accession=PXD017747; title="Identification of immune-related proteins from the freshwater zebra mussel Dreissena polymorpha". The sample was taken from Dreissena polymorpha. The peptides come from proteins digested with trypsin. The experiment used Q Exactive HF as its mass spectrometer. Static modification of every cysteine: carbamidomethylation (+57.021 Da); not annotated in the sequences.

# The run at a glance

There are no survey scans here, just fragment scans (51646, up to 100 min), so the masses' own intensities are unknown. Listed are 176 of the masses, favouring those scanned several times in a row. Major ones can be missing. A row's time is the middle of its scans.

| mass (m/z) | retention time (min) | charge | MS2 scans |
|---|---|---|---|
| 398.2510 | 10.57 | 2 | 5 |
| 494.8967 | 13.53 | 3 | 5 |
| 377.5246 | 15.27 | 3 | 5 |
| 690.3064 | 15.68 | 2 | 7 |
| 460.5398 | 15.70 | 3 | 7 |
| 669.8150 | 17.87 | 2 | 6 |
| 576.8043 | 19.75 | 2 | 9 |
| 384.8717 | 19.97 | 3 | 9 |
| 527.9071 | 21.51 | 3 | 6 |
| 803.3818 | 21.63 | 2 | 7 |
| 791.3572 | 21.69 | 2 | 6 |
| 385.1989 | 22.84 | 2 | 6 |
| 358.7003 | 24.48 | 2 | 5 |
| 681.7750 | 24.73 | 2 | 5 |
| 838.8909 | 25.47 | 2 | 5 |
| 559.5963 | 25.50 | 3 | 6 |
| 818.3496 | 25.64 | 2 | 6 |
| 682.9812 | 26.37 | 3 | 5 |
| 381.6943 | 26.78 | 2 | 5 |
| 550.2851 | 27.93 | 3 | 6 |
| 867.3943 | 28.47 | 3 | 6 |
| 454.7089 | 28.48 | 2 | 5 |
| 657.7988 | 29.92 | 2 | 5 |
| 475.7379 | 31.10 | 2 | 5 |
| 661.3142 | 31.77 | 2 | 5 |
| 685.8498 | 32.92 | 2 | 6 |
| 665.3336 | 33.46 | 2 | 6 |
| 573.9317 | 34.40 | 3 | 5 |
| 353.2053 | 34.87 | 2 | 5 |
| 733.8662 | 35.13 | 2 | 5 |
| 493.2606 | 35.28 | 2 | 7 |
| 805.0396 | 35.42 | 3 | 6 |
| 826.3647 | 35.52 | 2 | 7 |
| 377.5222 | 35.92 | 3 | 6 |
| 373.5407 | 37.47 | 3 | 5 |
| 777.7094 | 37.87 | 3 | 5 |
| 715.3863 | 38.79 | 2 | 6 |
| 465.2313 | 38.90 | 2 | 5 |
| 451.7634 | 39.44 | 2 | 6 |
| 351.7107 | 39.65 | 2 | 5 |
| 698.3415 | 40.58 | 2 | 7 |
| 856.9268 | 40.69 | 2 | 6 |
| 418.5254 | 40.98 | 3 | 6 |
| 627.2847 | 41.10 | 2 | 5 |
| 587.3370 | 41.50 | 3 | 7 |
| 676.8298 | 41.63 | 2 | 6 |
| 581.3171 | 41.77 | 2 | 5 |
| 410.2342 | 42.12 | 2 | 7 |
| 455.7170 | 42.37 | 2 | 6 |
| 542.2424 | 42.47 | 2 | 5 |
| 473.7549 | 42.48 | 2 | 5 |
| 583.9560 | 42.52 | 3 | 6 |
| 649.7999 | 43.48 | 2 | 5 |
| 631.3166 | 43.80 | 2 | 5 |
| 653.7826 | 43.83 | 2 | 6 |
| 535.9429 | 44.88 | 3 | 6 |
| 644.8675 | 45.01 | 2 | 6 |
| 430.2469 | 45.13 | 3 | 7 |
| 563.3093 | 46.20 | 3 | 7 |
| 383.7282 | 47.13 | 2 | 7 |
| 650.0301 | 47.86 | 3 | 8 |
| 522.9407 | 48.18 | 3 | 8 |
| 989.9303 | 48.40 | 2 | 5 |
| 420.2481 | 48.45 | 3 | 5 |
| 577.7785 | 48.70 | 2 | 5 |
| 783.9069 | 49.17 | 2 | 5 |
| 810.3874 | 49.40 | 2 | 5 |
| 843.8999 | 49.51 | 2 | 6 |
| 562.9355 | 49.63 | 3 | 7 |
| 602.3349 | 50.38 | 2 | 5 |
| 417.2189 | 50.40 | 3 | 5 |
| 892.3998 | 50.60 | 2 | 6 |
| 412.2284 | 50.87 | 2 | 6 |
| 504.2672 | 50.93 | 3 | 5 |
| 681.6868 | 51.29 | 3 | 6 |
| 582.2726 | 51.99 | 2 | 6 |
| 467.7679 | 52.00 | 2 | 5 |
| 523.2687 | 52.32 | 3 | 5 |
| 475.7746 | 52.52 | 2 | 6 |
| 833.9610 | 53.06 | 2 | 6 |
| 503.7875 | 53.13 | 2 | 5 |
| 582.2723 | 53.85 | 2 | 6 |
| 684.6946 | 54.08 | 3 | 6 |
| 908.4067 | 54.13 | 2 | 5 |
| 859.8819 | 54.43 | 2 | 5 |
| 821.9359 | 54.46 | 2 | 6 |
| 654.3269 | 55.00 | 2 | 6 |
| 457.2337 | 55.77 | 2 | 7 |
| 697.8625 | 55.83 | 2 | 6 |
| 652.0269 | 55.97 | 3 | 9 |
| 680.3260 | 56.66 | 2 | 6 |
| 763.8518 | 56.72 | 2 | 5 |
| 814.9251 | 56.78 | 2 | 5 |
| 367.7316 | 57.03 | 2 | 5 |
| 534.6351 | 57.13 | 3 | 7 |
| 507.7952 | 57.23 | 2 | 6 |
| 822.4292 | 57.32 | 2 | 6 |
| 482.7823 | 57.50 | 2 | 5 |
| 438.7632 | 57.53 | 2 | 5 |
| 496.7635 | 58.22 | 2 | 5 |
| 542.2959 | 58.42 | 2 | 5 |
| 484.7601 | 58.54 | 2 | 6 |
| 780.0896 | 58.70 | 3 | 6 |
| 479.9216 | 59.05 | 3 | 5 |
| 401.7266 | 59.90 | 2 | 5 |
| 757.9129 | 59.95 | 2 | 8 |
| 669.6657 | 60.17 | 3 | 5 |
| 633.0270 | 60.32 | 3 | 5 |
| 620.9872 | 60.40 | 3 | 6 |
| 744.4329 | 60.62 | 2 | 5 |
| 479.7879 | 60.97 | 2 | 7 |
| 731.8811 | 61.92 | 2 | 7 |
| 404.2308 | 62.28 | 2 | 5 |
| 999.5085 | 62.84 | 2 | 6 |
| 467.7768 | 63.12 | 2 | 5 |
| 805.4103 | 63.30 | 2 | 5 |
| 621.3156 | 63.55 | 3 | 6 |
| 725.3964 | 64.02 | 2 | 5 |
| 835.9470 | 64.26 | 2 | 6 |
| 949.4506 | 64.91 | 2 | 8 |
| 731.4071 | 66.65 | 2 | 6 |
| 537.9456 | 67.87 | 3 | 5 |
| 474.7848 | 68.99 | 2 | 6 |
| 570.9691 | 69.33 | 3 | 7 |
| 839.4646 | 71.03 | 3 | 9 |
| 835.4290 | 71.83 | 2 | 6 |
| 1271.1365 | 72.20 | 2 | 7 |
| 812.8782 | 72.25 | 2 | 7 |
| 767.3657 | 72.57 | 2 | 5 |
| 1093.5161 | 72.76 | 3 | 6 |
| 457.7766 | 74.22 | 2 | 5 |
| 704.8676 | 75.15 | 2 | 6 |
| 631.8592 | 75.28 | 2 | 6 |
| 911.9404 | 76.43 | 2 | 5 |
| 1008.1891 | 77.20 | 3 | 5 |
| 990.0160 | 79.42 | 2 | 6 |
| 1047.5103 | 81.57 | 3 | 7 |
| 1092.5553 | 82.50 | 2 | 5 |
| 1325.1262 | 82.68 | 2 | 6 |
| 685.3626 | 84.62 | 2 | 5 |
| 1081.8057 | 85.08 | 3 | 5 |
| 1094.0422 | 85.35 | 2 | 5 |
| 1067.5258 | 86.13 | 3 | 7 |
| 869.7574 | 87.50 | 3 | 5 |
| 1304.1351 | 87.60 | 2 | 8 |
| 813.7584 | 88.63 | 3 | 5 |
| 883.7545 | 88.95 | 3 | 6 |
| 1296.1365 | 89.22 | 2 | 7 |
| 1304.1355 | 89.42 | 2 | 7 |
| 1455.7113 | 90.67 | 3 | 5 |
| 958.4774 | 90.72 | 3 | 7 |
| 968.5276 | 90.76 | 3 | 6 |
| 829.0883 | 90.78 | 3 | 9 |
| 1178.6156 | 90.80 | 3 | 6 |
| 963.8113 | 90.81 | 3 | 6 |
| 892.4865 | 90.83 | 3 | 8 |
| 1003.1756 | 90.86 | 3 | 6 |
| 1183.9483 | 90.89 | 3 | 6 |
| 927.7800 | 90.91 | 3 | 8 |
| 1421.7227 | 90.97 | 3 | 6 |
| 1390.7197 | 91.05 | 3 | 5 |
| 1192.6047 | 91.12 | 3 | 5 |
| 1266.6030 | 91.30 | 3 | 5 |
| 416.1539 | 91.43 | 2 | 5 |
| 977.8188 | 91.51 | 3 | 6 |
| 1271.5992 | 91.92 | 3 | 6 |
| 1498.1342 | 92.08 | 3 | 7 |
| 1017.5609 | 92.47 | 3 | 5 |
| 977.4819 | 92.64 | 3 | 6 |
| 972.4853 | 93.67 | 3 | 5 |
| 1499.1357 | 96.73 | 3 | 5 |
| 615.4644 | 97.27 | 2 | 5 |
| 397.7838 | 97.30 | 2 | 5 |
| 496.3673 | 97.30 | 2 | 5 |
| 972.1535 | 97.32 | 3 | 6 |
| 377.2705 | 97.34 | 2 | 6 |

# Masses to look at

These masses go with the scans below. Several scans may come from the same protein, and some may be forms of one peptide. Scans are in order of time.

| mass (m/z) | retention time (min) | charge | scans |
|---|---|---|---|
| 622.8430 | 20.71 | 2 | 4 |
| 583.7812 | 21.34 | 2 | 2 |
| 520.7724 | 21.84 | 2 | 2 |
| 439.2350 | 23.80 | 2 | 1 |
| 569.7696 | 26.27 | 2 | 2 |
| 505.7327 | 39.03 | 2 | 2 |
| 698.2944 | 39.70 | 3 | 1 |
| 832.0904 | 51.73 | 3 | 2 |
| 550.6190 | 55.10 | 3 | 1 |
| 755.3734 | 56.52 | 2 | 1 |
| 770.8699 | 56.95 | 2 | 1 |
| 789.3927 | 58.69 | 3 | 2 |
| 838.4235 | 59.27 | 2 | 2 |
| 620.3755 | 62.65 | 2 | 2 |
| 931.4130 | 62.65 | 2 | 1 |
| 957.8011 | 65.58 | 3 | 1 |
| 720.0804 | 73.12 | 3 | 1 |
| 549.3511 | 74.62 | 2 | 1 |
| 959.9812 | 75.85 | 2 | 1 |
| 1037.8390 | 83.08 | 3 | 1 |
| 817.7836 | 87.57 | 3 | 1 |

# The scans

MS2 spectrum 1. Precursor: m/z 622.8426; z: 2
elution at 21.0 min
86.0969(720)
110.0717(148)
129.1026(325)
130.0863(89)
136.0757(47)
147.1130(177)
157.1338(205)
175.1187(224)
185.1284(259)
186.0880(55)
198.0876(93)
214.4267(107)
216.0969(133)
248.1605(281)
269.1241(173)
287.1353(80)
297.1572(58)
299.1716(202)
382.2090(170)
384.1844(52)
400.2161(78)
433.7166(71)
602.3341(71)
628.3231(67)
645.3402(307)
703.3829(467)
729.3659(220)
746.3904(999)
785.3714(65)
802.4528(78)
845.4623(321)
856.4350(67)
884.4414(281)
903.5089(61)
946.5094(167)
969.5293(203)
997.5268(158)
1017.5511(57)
Best candidate: IANTVTGNK[Carbamyl]QR, probability 85% / something else, probability 15%
Assignments:
y6: 746.3904
imm(L/I): 86.0969
y7: 845.4623
y5: 645.3402
b2: 185.1284
y1: 175.1187
y6-NH3: 729.3659
a2: 157.1338
b3: 299.1716
int. ANT-H2O: 269.1241
b4-H2O: 382.2090
y8: 946.5094
int. NT: 216.0969
int. NT-H2O: 198.0876
int. ANT: 287.1353
b4: 400.2161
y5-NH3: 628.3231
int. AN: 186.0880

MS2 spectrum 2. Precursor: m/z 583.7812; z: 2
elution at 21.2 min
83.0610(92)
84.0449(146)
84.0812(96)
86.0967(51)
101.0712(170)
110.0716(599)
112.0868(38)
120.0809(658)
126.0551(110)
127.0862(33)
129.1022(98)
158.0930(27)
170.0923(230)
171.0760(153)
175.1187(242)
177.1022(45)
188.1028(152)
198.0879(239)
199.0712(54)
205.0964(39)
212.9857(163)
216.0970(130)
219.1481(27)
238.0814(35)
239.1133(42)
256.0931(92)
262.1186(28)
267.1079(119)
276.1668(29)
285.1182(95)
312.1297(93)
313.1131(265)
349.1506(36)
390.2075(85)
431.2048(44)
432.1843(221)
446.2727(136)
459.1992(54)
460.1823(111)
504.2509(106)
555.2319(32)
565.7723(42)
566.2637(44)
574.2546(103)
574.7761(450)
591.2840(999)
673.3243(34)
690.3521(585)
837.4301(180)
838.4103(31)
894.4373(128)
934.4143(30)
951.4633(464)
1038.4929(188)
Best candidate: QSGGFVSNNTR, probability 99%
Assignments:
y5: 591.2840
imm(F): 120.0809
y6: 690.3521
y9: 951.4633
precursor-H2O^2+: 574.7761
b4-NH3: 313.1131
y1: 175.1187
b2-H2O: 198.0879
y10: 1038.4929
y7: 837.4301
a1: 101.0712
a2: 188.1028
imm(Q-NH3): 84.0449
b2: 216.0970
y8: 894.4373
b5-NH3: 460.1823
y4: 504.2509
y5-NH3: 574.2546
b4-H2O: 312.1297
b3-NH3: 256.0931
y3: 390.2075
b2-NH3: 199.0712
b5-H2O: 459.1992
int. GF-CO: 177.1022
int. GF: 205.0964
imm(R-NH3): 112.0868
int. SGGF: 349.1506
y6-NH3: 673.3243
y2: 276.1668
int. GGF: 262.1186
y1-NH3: 158.0930

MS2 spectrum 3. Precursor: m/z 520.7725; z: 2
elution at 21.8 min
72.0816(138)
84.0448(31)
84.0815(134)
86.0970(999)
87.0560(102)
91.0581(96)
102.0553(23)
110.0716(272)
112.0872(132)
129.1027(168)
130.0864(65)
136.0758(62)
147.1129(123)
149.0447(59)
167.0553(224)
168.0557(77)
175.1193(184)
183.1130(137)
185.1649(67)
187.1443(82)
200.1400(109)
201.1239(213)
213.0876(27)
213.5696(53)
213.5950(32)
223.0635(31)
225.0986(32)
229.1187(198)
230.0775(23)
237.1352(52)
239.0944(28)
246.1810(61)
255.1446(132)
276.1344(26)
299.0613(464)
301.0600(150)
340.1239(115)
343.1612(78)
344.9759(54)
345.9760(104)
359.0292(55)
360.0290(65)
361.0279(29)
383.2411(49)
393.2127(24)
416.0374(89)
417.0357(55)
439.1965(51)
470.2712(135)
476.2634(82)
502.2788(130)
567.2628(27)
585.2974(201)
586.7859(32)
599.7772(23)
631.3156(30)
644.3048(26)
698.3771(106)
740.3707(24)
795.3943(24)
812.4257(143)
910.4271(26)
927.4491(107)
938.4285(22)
Best candidate: LN[Deamidated]NIDSHVK, probability 99%
Assignments:
imm(L/I): 86.0970
imm(H): 110.0716
a2: 201.1239
y5: 585.2974
b2: 229.1187
y1-H2O: 129.1027
y7: 812.4257
imm(V): 72.0816
y4: 470.2712
imm(K-NH3): 84.0815
y1: 147.1129
int. DSH: 340.1239
y8: 927.4491
y6: 698.3771
imm(N): 87.0560
b3: 343.1612
y1-NH3: 130.0864
y2: 246.1810
int. HV: 237.1352
int. DSHV: 439.1965
y3: 383.2411
int. SH: 225.0986
y8-NH3: 910.4271
y7-NH3: 795.3943
int. N[Deamidated]N: 230.0775

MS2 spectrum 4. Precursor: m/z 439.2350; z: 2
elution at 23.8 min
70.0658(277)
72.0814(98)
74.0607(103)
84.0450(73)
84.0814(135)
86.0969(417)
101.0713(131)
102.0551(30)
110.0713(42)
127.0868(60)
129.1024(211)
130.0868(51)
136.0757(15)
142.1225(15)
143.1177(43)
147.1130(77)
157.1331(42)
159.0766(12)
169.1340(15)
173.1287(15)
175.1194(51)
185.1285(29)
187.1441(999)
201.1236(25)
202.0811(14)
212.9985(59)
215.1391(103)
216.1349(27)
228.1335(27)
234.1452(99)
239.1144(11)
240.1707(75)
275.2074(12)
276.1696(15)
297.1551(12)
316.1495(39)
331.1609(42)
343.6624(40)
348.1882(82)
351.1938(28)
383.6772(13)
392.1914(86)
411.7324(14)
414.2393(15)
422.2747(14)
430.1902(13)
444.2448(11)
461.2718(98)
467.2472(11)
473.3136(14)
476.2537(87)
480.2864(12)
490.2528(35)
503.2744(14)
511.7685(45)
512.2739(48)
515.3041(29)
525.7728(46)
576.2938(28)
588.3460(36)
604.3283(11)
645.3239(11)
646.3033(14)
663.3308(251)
Best candidate: TLSDLNSK, probability 99%
Assignments:
a2: 187.1441
imm(L/I): 86.0969
y6: 663.3308
y1-H2O: 129.1024
imm(K-NH3): 84.0814
a1: 74.0607
b2: 215.1391
y2: 234.1452
y4: 461.2718
y3: 348.1882
y1: 147.1130
y1-NH3: 130.0868
b5-H2O: 512.2739
y3-NH3: 331.1609
int. LSD: 316.1495
y5: 576.2938
y2-H2O: 216.1349
int. LN: 228.1335
int. LS: 201.1236
int. LS-CO: 173.1287
y6-NH3: 646.3033
int. NS: 202.0811
int. SDLN: 430.1902
y4-NH3: 444.2448
y6-H2O: 645.3239

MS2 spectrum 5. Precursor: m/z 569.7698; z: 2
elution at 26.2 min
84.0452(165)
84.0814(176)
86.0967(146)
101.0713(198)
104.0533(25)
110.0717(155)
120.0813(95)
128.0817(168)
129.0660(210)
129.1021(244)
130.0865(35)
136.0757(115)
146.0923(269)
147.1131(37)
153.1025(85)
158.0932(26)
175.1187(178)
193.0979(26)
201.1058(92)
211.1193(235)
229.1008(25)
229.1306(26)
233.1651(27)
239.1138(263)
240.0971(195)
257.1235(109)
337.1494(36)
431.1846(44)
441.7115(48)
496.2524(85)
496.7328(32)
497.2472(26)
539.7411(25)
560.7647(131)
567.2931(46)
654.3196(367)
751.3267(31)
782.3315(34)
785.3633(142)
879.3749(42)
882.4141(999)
Best candidate: no confident match

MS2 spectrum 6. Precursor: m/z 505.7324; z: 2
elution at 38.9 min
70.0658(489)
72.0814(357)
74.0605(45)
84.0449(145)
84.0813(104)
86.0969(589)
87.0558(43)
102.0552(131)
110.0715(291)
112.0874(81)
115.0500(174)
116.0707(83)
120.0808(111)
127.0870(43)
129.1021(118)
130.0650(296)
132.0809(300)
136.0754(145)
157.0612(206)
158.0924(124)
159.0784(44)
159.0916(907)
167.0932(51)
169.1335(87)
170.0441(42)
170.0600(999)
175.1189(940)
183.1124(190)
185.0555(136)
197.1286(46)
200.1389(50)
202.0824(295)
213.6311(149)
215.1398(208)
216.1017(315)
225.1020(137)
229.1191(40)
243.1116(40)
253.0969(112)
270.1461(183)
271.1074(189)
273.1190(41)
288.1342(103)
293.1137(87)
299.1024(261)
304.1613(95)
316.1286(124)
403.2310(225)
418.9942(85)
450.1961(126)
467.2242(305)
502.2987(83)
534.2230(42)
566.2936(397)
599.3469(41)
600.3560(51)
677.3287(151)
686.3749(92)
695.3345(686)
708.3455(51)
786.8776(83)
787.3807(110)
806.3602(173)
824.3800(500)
Best candidate: WEEVYER, probability 99%
Assignments:
y1: 175.1189
imm(W): 159.0916
y5: 695.3345
y6: 824.3800
y4: 566.2936
imm(V): 72.0814
y3: 467.2242
y6-H2O: 806.3602
y5-H2O: 677.3287
imm(Y): 136.0754
imm(E-H2O): 84.0449
imm(E): 102.0552
y3-NH3: 450.1961
b2: 316.1286
y1-NH3: 158.0924
a2: 288.1342
y2: 304.1613
imm(R-NH3): 112.0874

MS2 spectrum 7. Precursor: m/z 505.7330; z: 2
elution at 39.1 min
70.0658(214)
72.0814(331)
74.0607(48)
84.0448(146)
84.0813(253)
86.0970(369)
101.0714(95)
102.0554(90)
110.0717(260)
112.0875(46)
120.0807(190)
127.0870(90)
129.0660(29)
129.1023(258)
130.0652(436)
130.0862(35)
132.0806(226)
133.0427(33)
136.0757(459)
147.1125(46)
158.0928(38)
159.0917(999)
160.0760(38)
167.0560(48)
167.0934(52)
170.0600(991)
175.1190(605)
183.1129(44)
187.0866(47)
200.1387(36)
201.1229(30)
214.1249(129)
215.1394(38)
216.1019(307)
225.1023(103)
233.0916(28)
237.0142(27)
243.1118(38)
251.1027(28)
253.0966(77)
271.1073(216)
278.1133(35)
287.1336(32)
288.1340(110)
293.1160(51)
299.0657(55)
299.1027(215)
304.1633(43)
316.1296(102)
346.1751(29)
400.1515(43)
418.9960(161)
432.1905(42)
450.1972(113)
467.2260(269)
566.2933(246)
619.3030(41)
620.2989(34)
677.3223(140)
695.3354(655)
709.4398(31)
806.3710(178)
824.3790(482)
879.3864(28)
Same precursor as scan 6 and at about the same time. Shared peaks include that scan's b2, y1, y2, y3, y4, y5 and y6.
Best candidate: WEEVYER, probability 99%
Assignments:
imm(W): 159.0917
y5: 695.3354
y1: 175.1190
y6: 824.3790
imm(Y): 136.0757
imm(V): 72.0814
y3: 467.2260
y4: 566.2933
y6-H2O: 806.3710
imm(E-H2O): 84.0448
y5-H2O: 677.3223
y3-NH3: 450.1972
a2: 288.1340
b2: 316.1296
imm(E): 102.0554
int. YE: 293.1160
imm(R-NH3): 112.0875
y2: 304.1633
y1-NH3: 158.0928
y2-NH3: 287.1336

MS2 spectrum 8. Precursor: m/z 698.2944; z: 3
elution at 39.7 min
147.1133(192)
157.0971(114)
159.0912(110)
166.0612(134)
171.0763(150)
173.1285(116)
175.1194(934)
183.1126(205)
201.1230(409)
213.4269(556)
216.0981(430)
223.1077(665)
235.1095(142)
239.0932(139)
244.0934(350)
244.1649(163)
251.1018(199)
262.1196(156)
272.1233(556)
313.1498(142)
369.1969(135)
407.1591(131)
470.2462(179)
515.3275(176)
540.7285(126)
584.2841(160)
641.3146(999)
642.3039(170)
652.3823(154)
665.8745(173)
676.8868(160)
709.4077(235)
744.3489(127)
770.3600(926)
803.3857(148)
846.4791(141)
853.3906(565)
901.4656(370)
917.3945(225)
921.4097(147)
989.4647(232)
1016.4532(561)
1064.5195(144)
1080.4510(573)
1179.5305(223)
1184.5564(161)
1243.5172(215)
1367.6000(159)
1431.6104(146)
Best candidate: VGDFNESTYYM[Oxidation]EGNTGHR, probability 99%
Assignments:
y6: 641.3146
y1: 175.1194
y7: 770.3600
y9: 1080.4510
y8-CH4SO: 853.3906
y9-CH4SO: 1016.4532
b3: 272.1233
y8: 917.3945
y10: 1243.5172
y4: 470.2462
y5: 584.2841
y12-CH4SO: 1367.6000
y12: 1431.6104
y3: 369.1969
y9^2+: 540.7285
b2: 157.0971

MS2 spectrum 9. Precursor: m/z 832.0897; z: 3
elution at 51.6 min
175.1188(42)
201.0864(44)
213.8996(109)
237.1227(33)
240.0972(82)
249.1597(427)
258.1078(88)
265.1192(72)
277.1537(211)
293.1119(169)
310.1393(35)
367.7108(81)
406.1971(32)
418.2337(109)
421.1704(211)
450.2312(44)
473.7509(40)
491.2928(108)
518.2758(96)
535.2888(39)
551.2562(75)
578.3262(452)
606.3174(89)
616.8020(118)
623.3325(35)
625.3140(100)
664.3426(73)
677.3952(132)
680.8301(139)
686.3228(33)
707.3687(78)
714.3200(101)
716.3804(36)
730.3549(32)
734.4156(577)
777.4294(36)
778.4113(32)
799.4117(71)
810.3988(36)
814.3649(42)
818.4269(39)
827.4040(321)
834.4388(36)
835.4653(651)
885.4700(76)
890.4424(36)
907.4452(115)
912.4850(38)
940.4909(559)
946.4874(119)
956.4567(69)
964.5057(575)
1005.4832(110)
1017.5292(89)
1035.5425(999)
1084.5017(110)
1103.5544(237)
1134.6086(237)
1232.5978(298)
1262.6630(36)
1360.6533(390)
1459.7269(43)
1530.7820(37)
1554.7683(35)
Best candidate: YLEGNHLIYEQVAETGVSSTRK, probability 99%
Assignments:
y10: 1035.5425
y8: 835.4653
y7: 734.4156
y9: 964.5057
b8: 940.4909
y5: 578.3262
a2: 249.1597
b11: 1360.6533
b7: 827.4040
b10: 1232.5978
b9: 1103.5544
y11: 1134.6086
b2: 277.1537
int. YEQ: 421.1704
int. YE: 293.1119
b11^2+: 680.8301
y6: 677.3952
y9-H2O: 946.4874
b10^2+: 616.8020
y8^2+: 418.2337
y4: 491.2928
b6: 714.3200
y10^2+: 518.2758
y10-H2O: 1017.5292
int. EQ: 258.1078
int. EQ-H2O: 240.0972
y7^2+: 367.7108
int. YE-CO: 265.1192
a7: 799.4117
int. AE: 201.0864
b12: 1459.7269
y9-H2O^2+: 473.7509
y8-NH3: 818.4269
y15^2+: 834.4388
y12: 1262.6630
y14: 1554.7683
y12-NH3^2+: 623.3325
a6: 686.3228
b3: 406.1971

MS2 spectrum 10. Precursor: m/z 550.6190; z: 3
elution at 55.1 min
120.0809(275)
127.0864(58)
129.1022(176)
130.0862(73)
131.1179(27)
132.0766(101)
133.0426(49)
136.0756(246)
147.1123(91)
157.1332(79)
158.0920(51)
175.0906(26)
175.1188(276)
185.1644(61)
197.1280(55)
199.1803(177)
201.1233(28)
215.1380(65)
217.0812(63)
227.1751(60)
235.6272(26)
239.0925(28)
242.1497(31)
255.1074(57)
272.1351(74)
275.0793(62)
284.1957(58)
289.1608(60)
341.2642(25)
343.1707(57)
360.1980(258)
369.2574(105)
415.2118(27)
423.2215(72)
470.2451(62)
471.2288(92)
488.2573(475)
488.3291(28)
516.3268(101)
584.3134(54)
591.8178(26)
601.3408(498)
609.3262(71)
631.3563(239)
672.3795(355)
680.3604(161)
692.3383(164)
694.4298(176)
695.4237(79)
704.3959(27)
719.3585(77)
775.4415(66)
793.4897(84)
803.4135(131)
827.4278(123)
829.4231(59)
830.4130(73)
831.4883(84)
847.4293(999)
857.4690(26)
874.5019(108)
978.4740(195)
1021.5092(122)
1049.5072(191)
Best candidate: RVIFDTDMALQANR, probability 99%
Assignments:
b7: 847.4293
y5: 601.3408
y4: 488.2573
y6: 672.3795
y1: 175.1188
b2-NH3^2+: 120.0809
y3: 360.1980
b5: 631.3563
b8: 978.4740
b9: 1049.5072
y7: 803.4135
a9: 1021.5092
b3: 369.2574
b4: 516.3268
y4-NH3: 471.2288
y2-NH3: 272.1351
int. DT: 217.0812
y4-H2O: 470.2451
y2: 289.1608
b7-H2O: 829.4231
y3-NH3: 343.1707
y5-NH3: 584.3134
y1-NH3: 158.0920
int. LQ: 242.1497
b7-H2O^2+: 415.2118
a3: 341.2642
Probable second peptide in the scan: NCFASVFEK, 2+, precursor 551.26. Ions: y1 147.1123, b2 275.0793, y3 423.2215, y5 609.3262, y6 680.3604, y7 827.4278

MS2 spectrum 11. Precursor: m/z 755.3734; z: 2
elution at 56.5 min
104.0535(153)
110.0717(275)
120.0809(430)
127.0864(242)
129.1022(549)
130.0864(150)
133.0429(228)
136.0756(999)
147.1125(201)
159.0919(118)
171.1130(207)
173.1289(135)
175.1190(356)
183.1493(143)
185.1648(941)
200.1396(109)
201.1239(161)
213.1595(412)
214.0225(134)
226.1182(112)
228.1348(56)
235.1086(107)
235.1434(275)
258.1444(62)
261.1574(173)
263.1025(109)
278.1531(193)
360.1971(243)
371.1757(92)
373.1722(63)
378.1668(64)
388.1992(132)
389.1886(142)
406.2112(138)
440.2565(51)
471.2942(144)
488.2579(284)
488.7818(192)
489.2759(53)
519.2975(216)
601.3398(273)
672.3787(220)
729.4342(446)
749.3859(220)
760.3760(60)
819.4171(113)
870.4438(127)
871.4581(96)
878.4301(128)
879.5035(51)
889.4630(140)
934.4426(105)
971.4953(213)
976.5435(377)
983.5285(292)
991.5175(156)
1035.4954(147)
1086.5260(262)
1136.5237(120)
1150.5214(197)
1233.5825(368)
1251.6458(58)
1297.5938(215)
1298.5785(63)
Relative to scan 10, this peptide measures about 140.10 Da lighter. Recurring here: that scan's y1, y3, y4, y5 and y6.
Best candidate: VIFDTDM[Oxidation]ALQANR, probability 99%
Assignments:
a2: 185.1648
imm(F): 120.0809
b2: 213.1595
y11-CH4SO: 1233.5825
y1: 175.1190
y4: 488.2579
y5: 601.3398
y3: 360.1971
y6: 672.3787
y11: 1297.5938
y9-CH4SO: 971.4953
y10: 1150.5214
imm(M): 104.0535
y9: 1035.4954
y8-CH4SO: 870.4438
y7: 819.4171
y8: 934.4426
Probable second peptide in the scan: LGSDCSCPILQMK, 2+, precursor 754.85. Ions: y1 147.1125, b2 171.1130, b3 258.1444, y2 278.1531, b4 373.1722, y3 406.2112, y4 519.2975, y6 729.4342, y7 889.4630, y9 1136.5237

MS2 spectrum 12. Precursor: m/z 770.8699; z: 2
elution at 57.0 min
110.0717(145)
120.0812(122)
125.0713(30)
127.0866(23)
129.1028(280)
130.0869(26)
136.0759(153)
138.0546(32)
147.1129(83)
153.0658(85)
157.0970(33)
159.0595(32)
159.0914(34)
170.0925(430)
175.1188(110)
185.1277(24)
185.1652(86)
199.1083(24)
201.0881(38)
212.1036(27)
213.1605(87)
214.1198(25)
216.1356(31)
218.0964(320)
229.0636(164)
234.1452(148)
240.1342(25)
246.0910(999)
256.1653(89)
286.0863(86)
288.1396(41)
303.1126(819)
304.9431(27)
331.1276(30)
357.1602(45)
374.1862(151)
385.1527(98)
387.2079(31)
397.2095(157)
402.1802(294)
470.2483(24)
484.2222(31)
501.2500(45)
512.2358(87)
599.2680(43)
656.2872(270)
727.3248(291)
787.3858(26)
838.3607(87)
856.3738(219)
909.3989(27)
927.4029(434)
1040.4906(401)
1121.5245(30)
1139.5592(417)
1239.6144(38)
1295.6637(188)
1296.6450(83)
Best candidate: NMGVVLAEAGSDYSK, probability 99%
Assignments:
b2: 246.0910
b3: 303.1126
y9: 927.4029
y11: 1139.5592
y10: 1040.4906
a2: 218.0964
b4: 402.1802
y7: 727.3248
y1-H2O: 129.1028
y6: 656.2872
y8: 856.3738
b2-NH3: 229.0636
y3: 397.2095
imm(Y): 136.0759
a4: 374.1862
y2: 234.1452
b4-NH3: 385.1527
int. GVV: 256.1653
int. VL: 213.1605
y4: 512.2358
y8-H2O: 838.3607
int. VL-CO: 185.1652
b3-NH3: 286.0863
y1: 147.1129
b5: 501.2500
y5: 599.2680
int. MGV: 288.1396
int. AE: 201.0881
int. GV: 157.0970
b5-NH3: 484.2222
y2-H2O: 216.1356
int. MGVV: 387.2079
int. AGSD: 331.1276
y9-H2O: 909.3989
y1-NH3: 130.0869
int. LA: 185.1277

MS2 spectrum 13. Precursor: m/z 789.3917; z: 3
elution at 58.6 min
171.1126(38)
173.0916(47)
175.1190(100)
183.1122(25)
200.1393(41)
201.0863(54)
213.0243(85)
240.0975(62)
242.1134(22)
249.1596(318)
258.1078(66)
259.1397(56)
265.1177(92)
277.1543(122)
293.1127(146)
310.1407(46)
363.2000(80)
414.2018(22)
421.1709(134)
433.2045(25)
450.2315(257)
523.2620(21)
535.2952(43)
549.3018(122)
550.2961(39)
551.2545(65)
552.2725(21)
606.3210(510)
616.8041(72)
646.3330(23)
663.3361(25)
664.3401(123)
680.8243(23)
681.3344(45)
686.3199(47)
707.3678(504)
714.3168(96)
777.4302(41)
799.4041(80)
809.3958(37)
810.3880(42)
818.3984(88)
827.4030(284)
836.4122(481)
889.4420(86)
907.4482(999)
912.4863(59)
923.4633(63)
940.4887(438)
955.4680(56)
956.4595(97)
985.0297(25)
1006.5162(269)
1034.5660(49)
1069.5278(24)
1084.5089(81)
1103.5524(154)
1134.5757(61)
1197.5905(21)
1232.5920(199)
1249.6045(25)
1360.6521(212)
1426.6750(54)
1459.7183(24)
Relative to scan 9, the neutral mass is about 128.09 Da lighter. Recurring here: scan 9's b7, b8, b9, b10, b10^2+, b11, b11^2+ and b12. Moved by the same mass: scan 9's y4 to 363.2000 (y3 here), y5 to 450.2315 (y4 here), y6 to 549.3018 (y5 here), y7 to 606.3210 (y6 here), y8 to 707.3678 (y7 here).
Best candidate: YLEGNHLIYEQVAETGVSSTR, probability 99%
Assignments:
y9: 907.4482
y6: 606.3210
y7: 707.3678
y8: 836.4122
b8: 940.4887
a2: 249.1596
b7: 827.4030
y10: 1006.5162
y4: 450.2315
b11: 1360.6521
b10: 1232.5920
b9: 1103.5524
int. YE: 293.1127
int. YEQ: 421.1709
y5: 549.3018
b2: 277.1543
y1: 175.1190
b6: 714.3168
int. YE-CO: 265.1177
y8-H2O: 818.3984
y9-H2O: 889.4420
y3: 363.2000
a7: 799.4041
b10^2+: 616.8041
int. EQ: 258.1078
b8-NH3: 923.4633
int. EQ-H2O: 240.0975
y11: 1134.5757
b2-H2O: 259.1397
int. AE: 201.0863
y13: 1426.6750
int. AE-CO: 173.0916
b7-NH3: 810.3880
int. VA: 171.1126
b7-H2O: 809.3958
y4-NH3: 433.2045
b12: 1459.7183
b11^2+: 680.8243
b7^2+: 414.2018
b9^2+: 552.2725

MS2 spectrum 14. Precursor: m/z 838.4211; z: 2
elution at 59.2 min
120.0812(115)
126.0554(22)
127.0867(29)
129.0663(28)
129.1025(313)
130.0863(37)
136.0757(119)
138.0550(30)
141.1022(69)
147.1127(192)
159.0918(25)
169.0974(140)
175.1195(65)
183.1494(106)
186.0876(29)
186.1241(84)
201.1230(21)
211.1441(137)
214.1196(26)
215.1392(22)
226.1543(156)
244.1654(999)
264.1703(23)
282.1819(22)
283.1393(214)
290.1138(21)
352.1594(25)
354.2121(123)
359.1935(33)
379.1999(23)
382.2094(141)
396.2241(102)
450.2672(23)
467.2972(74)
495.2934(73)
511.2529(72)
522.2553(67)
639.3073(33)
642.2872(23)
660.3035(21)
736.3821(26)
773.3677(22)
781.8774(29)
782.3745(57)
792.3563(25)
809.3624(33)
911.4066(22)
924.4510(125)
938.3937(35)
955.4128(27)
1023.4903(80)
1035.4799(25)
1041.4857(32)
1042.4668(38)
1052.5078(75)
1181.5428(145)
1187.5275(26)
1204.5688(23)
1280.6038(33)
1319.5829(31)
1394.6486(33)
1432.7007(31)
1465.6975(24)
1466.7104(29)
Best candidate: IPANVEQGMTIYDPK, probability 99%
Assignments:
y2: 244.1654
y1-H2O: 129.1025
int. PAN: 283.1393
y1: 147.1127
y2-H2O: 226.1543
y10: 1181.5428
int. PANV: 382.2094
int. PA: 169.0974
b2: 211.1441
y8: 924.4510
imm(Y): 136.0757
a2: 183.1494
b4: 396.2241
int. NV-CO: 186.1241
b10-H2O: 1023.4903
y9: 1052.5078
a5: 467.2972
b5: 495.2934
int. PANVE: 511.2529
int. PA-CO: 141.1022
y4: 522.2553
y1-NH3: 130.0863
y12: 1394.6486
y3: 359.1935
int. PANVEQ: 639.3073
y11: 1280.6038
b10: 1041.4857
y14^2+: 781.8774
int. AN: 186.0876
y13 isotope: 1466.7104
y6: 736.3821
int. NV: 214.1196
y9-NH3: 1035.4799
y13: 1465.6975
b4-NH3: 379.1999
b3-H2O: 264.1703
int. TI: 215.1392
b3: 282.1819
y14-NH3^2+: 773.3677

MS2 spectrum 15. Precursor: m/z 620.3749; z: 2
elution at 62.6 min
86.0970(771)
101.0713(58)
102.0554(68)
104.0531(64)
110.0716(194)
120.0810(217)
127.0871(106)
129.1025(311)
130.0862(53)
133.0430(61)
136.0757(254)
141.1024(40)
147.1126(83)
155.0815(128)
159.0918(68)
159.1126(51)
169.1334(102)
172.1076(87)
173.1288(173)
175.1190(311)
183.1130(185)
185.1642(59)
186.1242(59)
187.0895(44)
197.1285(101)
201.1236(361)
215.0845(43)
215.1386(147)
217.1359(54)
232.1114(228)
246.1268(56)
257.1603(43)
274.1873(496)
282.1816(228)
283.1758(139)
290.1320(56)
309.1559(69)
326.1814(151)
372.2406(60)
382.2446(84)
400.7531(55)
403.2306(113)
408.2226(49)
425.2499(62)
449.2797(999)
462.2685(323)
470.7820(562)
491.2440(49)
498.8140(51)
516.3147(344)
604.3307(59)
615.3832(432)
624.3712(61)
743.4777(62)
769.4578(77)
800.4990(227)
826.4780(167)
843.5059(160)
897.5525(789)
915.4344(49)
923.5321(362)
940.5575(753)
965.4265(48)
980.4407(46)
Best candidate: unassigned

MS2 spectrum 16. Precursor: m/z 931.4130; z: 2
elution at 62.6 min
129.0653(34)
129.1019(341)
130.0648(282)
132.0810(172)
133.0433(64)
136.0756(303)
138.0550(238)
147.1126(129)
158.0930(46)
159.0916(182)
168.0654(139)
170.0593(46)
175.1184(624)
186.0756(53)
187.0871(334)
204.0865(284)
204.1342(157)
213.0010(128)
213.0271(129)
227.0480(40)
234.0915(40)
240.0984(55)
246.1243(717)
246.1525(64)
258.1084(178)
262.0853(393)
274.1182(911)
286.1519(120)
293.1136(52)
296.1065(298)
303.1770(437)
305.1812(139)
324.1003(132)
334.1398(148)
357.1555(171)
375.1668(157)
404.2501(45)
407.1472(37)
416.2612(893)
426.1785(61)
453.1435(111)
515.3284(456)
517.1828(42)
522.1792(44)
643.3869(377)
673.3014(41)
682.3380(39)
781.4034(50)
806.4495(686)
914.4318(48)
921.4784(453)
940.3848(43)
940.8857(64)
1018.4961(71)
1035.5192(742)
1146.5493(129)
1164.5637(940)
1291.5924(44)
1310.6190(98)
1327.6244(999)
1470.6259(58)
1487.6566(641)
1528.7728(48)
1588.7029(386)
Best candidate: SWTCYENDYQVLQR, probability 99%
Assignments:
y10: 1327.6244
y9: 1164.5637
b2: 274.1182
y3: 416.2612
y8: 1035.5192
a2: 246.1243
y6: 806.4495
y11: 1487.6566
y1: 175.1184
y4: 515.3284
y7: 921.4784
y2: 303.1770
int. TC: 262.0853
y12: 1588.7029
y5: 643.3869
imm(Y): 136.0756
int. CY-CO: 296.1065
imm(W): 159.0916
b3-H2O: 357.1555
b3: 375.1668
int. CY: 324.1003
y9-H2O: 1146.5493
y2-NH3: 286.1519
int. CYE: 453.1435
y8-NH3: 1018.4961
imm(C(cam)): 133.0433
y11-NH3: 1470.6259
int. YE: 293.1136
y1-NH3: 158.0930
int. YEND: 522.1792
b4-H2O: 517.1828
int. TC-CO: 234.0915

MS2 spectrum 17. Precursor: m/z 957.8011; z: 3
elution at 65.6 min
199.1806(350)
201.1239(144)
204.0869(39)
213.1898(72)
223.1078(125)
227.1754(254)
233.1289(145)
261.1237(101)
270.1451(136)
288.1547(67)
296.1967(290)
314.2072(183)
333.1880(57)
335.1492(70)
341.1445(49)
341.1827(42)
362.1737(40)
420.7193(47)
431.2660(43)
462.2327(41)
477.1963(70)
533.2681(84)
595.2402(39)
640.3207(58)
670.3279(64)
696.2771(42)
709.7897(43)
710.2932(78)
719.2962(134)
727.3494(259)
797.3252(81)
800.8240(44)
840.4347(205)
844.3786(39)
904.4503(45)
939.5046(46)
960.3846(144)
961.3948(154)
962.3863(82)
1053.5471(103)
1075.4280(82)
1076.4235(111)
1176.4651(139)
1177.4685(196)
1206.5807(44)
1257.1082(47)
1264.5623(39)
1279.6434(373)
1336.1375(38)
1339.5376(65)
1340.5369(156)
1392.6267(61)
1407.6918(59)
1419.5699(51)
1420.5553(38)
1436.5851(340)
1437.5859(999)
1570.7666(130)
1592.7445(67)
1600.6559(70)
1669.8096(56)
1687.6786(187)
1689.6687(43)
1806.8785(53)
Best candidate: SLSATCFNALHVYQPENVLGHAETGR, probability 99%
Assignments:
y12: 1279.6434
y7: 727.3494
y8: 840.4347
b2: 201.1239
b3-H2O: 270.1451
y14: 1570.7666
y4-NH3^2+: 223.1078
y10: 1053.5471
y5: 533.2681
b3: 288.1547
b14: 1592.7445
y6: 670.3279
y13: 1407.6918
y12^2+: 640.3207
y3: 333.1880
y15: 1669.8096
y16: 1806.8785
int. PEN: 341.1445
y22^2+: 1257.1082
y8^2+: 420.7193
y9: 939.5046
y21^2+: 1206.5807
b4-H2O: 341.1827
y4: 462.2327
y24^2+: 1336.1375
Probable second peptide in the scan: LISYPYTDYTTMECR, 2+, precursor 956.93. Ions: b2 227.1754, b3 314.2072, y2 335.1492, y5 696.2771, y6 797.3252, y9 1176.4651, y10 1339.5376, y11 1436.5851

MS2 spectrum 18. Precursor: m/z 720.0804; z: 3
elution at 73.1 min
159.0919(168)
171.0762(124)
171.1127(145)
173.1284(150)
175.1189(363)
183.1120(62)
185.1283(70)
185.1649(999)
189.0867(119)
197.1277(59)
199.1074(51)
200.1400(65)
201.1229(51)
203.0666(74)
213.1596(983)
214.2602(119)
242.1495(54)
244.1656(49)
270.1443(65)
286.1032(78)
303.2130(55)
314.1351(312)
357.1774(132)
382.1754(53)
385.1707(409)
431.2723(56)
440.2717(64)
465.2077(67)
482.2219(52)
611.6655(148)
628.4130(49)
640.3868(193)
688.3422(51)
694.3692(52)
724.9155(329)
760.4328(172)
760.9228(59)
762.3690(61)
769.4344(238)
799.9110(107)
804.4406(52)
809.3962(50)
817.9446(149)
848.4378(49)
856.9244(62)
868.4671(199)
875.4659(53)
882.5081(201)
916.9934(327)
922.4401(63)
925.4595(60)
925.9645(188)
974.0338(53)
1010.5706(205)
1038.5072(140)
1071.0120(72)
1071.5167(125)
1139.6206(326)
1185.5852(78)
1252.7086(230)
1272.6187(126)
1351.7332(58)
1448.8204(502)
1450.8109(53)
Best candidate: IVIPTDAPVLEQIESLHKR, probability 99%
Assignments:
a2: 185.1649
b2: 213.1596
y12: 1448.8204
int. PTDA: 385.1707
y1: 175.1189
y12^2+: 724.9155
y16^2+: 916.9934
y9: 1139.6206
int. PTD: 314.1351
y6: 769.4344
y10: 1252.7086
y8: 1010.5706
y7: 882.5081
y15^2+: 868.4671
y5: 640.3868
y13^2+: 760.4328
int. SL-CO: 173.1284
y14^2+: 817.9446
y16^3+: 611.6655
int. PT-CO: 171.1127
y3: 440.2717
int. SL-H2O: 183.1120
int. PV: 197.1277
y2: 303.2130
int. QI: 242.1495
int. PTDAP: 482.2219
int. PT: 199.1074
int. SL: 201.1229

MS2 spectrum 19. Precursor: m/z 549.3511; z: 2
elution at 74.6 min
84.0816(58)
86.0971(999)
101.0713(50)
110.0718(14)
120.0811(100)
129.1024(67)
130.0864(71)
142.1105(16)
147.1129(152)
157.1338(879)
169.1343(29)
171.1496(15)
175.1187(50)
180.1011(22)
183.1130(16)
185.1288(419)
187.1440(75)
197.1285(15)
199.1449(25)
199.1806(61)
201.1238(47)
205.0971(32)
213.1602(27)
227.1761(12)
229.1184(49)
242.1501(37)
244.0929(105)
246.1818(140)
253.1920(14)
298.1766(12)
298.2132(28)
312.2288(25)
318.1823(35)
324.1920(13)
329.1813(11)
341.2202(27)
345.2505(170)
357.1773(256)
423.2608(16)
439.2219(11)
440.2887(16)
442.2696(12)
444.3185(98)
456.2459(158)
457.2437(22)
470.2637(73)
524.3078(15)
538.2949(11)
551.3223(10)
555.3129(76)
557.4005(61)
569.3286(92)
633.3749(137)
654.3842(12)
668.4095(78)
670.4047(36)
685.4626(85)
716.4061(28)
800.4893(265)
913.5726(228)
Best candidate: ALLDQLVVVK, probability 99%
Assignments:
imm(L/I): 86.0971
a2: 157.1338
b2: 185.1288
y7: 800.4893
int. LDQ: 357.1773
y8: 913.5726
y3: 345.2505
int. DQLV: 456.2459
y1: 147.1129
y2: 246.1818
int. DQ: 244.0929
y4: 444.3185
y6: 685.4626
int. LLDQ: 470.2637
y1-NH3: 130.0864
y1-H2O: 129.1024
y5: 557.4005
int. LL-CO: 199.1806
imm(K-NH3): 84.0816
imm(Q): 101.0713
int. LD: 229.1184
int. LD-CO: 201.1238
int. QL: 242.1501
b3: 298.2132
int. LV: 213.1602
int. QLV: 341.2202
int. LVV: 312.2288
int. VV: 199.1449
int. QLVV: 440.2887
int. VV-CO: 171.1496
int. LL: 227.1761
b6: 654.3842

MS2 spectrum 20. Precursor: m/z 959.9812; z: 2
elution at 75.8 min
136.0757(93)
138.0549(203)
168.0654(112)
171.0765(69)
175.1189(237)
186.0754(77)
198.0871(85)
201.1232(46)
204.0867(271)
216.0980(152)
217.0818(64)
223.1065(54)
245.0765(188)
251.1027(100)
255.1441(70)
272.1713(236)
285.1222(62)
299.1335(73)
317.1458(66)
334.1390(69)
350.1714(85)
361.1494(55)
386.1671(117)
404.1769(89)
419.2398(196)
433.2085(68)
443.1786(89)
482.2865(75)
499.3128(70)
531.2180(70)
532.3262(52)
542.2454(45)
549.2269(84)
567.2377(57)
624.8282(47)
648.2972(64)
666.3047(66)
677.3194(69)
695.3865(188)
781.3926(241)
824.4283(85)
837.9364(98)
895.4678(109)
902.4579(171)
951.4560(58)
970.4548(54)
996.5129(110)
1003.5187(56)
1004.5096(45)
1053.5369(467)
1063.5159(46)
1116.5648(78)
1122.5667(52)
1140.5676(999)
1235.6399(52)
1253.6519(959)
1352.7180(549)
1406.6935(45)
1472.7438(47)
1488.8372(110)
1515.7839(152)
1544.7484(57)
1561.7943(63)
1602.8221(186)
Best candidate: TSQSYVISGTAEYLFPR, probability 99%
Assignments:
y10: 1140.5676
y11: 1253.6519
y12: 1352.7180
y9: 1053.5369
y1: 175.1189
y2: 272.1713
y3: 419.2398
y5: 695.3865
y14: 1602.8221
y13: 1515.7839
int. SQ: 216.0980
b4-H2O: 386.1671
y8: 996.5129
y7: 895.4678
int. SY: 251.1027
imm(Y): 136.0757
b4: 404.1769
int. SQ-H2O: 198.0871
y6: 824.4283
int. SYV: 350.1714
b5-H2O: 549.2269
b3-H2O: 299.1335
y2-NH3: 255.1441
b2-H2O: 171.0765
b6: 666.3047
b3: 317.1458
b6-H2O: 648.2972
b5: 567.2377
int. SY-CO: 223.1065
y11-H2O: 1235.6399
y10-H2O: 1122.5667
y4: 532.3262
int. IS: 201.1232

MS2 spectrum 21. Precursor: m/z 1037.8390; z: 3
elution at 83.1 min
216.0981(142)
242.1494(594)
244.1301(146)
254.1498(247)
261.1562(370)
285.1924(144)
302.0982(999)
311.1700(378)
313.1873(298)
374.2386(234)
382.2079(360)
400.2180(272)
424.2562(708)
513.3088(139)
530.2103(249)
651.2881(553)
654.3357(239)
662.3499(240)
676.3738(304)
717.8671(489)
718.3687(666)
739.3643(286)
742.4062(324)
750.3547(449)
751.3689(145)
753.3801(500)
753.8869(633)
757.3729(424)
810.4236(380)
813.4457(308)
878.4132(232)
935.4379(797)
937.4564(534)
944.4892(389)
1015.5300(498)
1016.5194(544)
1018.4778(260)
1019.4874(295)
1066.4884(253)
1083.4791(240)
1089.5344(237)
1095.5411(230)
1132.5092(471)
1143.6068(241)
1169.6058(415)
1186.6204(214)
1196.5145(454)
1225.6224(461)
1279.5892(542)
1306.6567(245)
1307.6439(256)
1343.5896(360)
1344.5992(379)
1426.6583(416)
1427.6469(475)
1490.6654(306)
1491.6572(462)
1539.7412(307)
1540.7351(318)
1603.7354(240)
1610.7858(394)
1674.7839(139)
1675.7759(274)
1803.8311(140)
Best candidate: unidentified

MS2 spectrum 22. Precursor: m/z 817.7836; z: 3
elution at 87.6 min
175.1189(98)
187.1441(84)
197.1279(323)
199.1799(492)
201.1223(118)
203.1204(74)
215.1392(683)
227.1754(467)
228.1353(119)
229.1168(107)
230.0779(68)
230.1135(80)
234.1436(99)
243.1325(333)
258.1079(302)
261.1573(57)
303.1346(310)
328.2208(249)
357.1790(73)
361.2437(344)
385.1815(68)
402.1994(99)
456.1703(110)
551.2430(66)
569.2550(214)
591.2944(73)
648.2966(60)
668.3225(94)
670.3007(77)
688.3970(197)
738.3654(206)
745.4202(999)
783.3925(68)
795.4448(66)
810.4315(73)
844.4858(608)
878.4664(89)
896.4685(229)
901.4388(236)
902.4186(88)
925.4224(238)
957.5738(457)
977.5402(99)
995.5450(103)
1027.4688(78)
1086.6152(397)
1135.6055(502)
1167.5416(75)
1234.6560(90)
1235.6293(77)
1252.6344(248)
Best candidate: LLTPENN[Deamidated]IVQEIEIVGNNVTLK, probability 55% / LLTPEN[Deamidated]NIVQEIEIVGNNVTLK, probability 40%
The fragments leave the site open.
Assignments, assuming the first:
y7: 745.4202
int. LT: 215.1392
y8: 844.4858
a2: 199.1799
b2: 227.1754
y9: 957.5738
y10: 1086.6152
y3: 361.2437
int. EI: 243.1325
int. LT-H2O: 197.1279
int. QE: 258.1079
b3: 328.2208
b11: 1252.6344
b8: 896.4685
int. PENN[Deamidated]I: 569.2550
y6: 688.3970
int. VQ: 228.1353
int. VT: 201.1223
int. PENN[Deamidated]: 456.1703
int. N[Deamidated]I: 229.1168
b9: 995.5450
b9-H2O: 977.5402
int. PENN[Deamidated]IV: 668.3225
b8-H2O: 878.4664
int. LT-CO: 187.1441
int. QE-CO: 230.1135
b11-NH3: 1235.6293
int. VQE: 357.1790
int. NN[Deamidated]: 230.0779
int. VGNN: 385.1815
b7: 783.3925

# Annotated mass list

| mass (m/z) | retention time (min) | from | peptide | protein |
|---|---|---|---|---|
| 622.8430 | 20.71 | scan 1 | IANTVTGNK[Carbamyl]QR | UTP--glucose-1-phosphate uridylyltransferase (A0A9D4QXW2) |
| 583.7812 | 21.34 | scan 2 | QSGGFVSNNTR | Uncharacterized protein (A0A9D3Y3I4) |
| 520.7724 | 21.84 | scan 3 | LN[Deamidated]NIDSHVK | C1q domain-containing protein (A0A9D4I7M0) |
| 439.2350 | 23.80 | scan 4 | TLSDLNSK | C1q domain-containing protein (A0A9D4I7M0) |
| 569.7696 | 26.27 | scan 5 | unknown | - |
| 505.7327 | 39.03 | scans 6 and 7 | WEEVYER | Uncharacterized protein (A0A9D4MJ36) |
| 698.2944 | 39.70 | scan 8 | VGDFNESTYYM[Oxidation]EGNTGHR | Beta-ureidopropionase (A0A9D4RQZ1) |
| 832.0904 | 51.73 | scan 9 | YLEGNHLIYEQVAETGVSSTRK | Uncharacterized protein (A0A9D3Y3I4) |
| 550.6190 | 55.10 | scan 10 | RVIFDTDMALQANR | Uncharacterized protein (A0A9D4MJ36) |
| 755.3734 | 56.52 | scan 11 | VIFDTDM[Oxidation]ALQANR | Uncharacterized protein (A0A9D4MJ36) |
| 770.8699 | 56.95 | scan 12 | NMGVVLAEAGSDYSK | Uncharacterized protein (A0A9D3YCU2) |
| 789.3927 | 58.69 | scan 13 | YLEGNHLIYEQVAETGVSSTR | Uncharacterized protein (A0A9D3Y3I4) |
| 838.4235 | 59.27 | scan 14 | IPANVEQGMTIYDPK | EGF-like domain-containing protein (A0A9D4J994) |
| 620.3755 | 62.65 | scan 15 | unknown | - |
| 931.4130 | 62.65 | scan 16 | SWTCYENDYQVLQR | Uncharacterized protein (A0A9D4LS72) |
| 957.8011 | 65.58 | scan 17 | SLSATCFNALHVYQPENVLGHAETGR | Uncharacterized protein (A0A9D4LS72) |
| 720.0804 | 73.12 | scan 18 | IVIPTDAPVLEQIESLHKR | Beta-ureidopropionase (A0A9D4RQZ1) |
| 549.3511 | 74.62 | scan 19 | ALLDQLVVVK | UTP--glucose-1-phosphate uridylyltransferase (A0A9D4QXW2) |
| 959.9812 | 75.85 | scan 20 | TSQSYVISGTAEYLFPR | Uncharacterized protein (A0A9D4MJ36) |
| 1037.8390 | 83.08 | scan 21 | unknown | - |
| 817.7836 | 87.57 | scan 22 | LLTPENN[Deamidated]IVQEIEIVGNNVTLK (site uncertain) | Uncharacterized protein (A0A9D3Y3I4) |

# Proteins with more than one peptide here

- Scans 1 and 19: 2 peptides of UTP--glucose-1-phosphate uridylyltransferase (DPMN_088447, A0A9D4QXW2). These scans cover residues 42-52 and 103-112 of its 603 residues.
- Scans 2, 9, 13 and 22: 4 peptides of Uncharacterized protein (DPMN_194090, A0A9D3Y3I4). These scans cover residues 39-60 and 103-135 of its 139 residues.
- Scans 3 and 4: 2 peptides of C1q domain-containing protein (DPMN_184661, A0A9D4I7M0). These scans cover residues 43-51 and 196-203 of its 364 residues.
- Scans 6, 7, 10, 11 and 20: 4 peptides of Uncharacterized protein (DPMN_001002, A0A9D4MJ36). These scans cover residues 117-133, 232-245 and 256-262 of its 319 residues.
- Scans 8 and 18: 2 peptides of Beta-ureidopropionase (DPMN_001585, A0A9D4RQZ1). These scans cover residues 80-98 and 201-218 of its 384 residues.
- Scans 16 and 17: 2 peptides of Uncharacterized protein (DPMN_025889, A0A9D4LS72). These scans cover residues 28-41 and 187-212 of its 238 residues.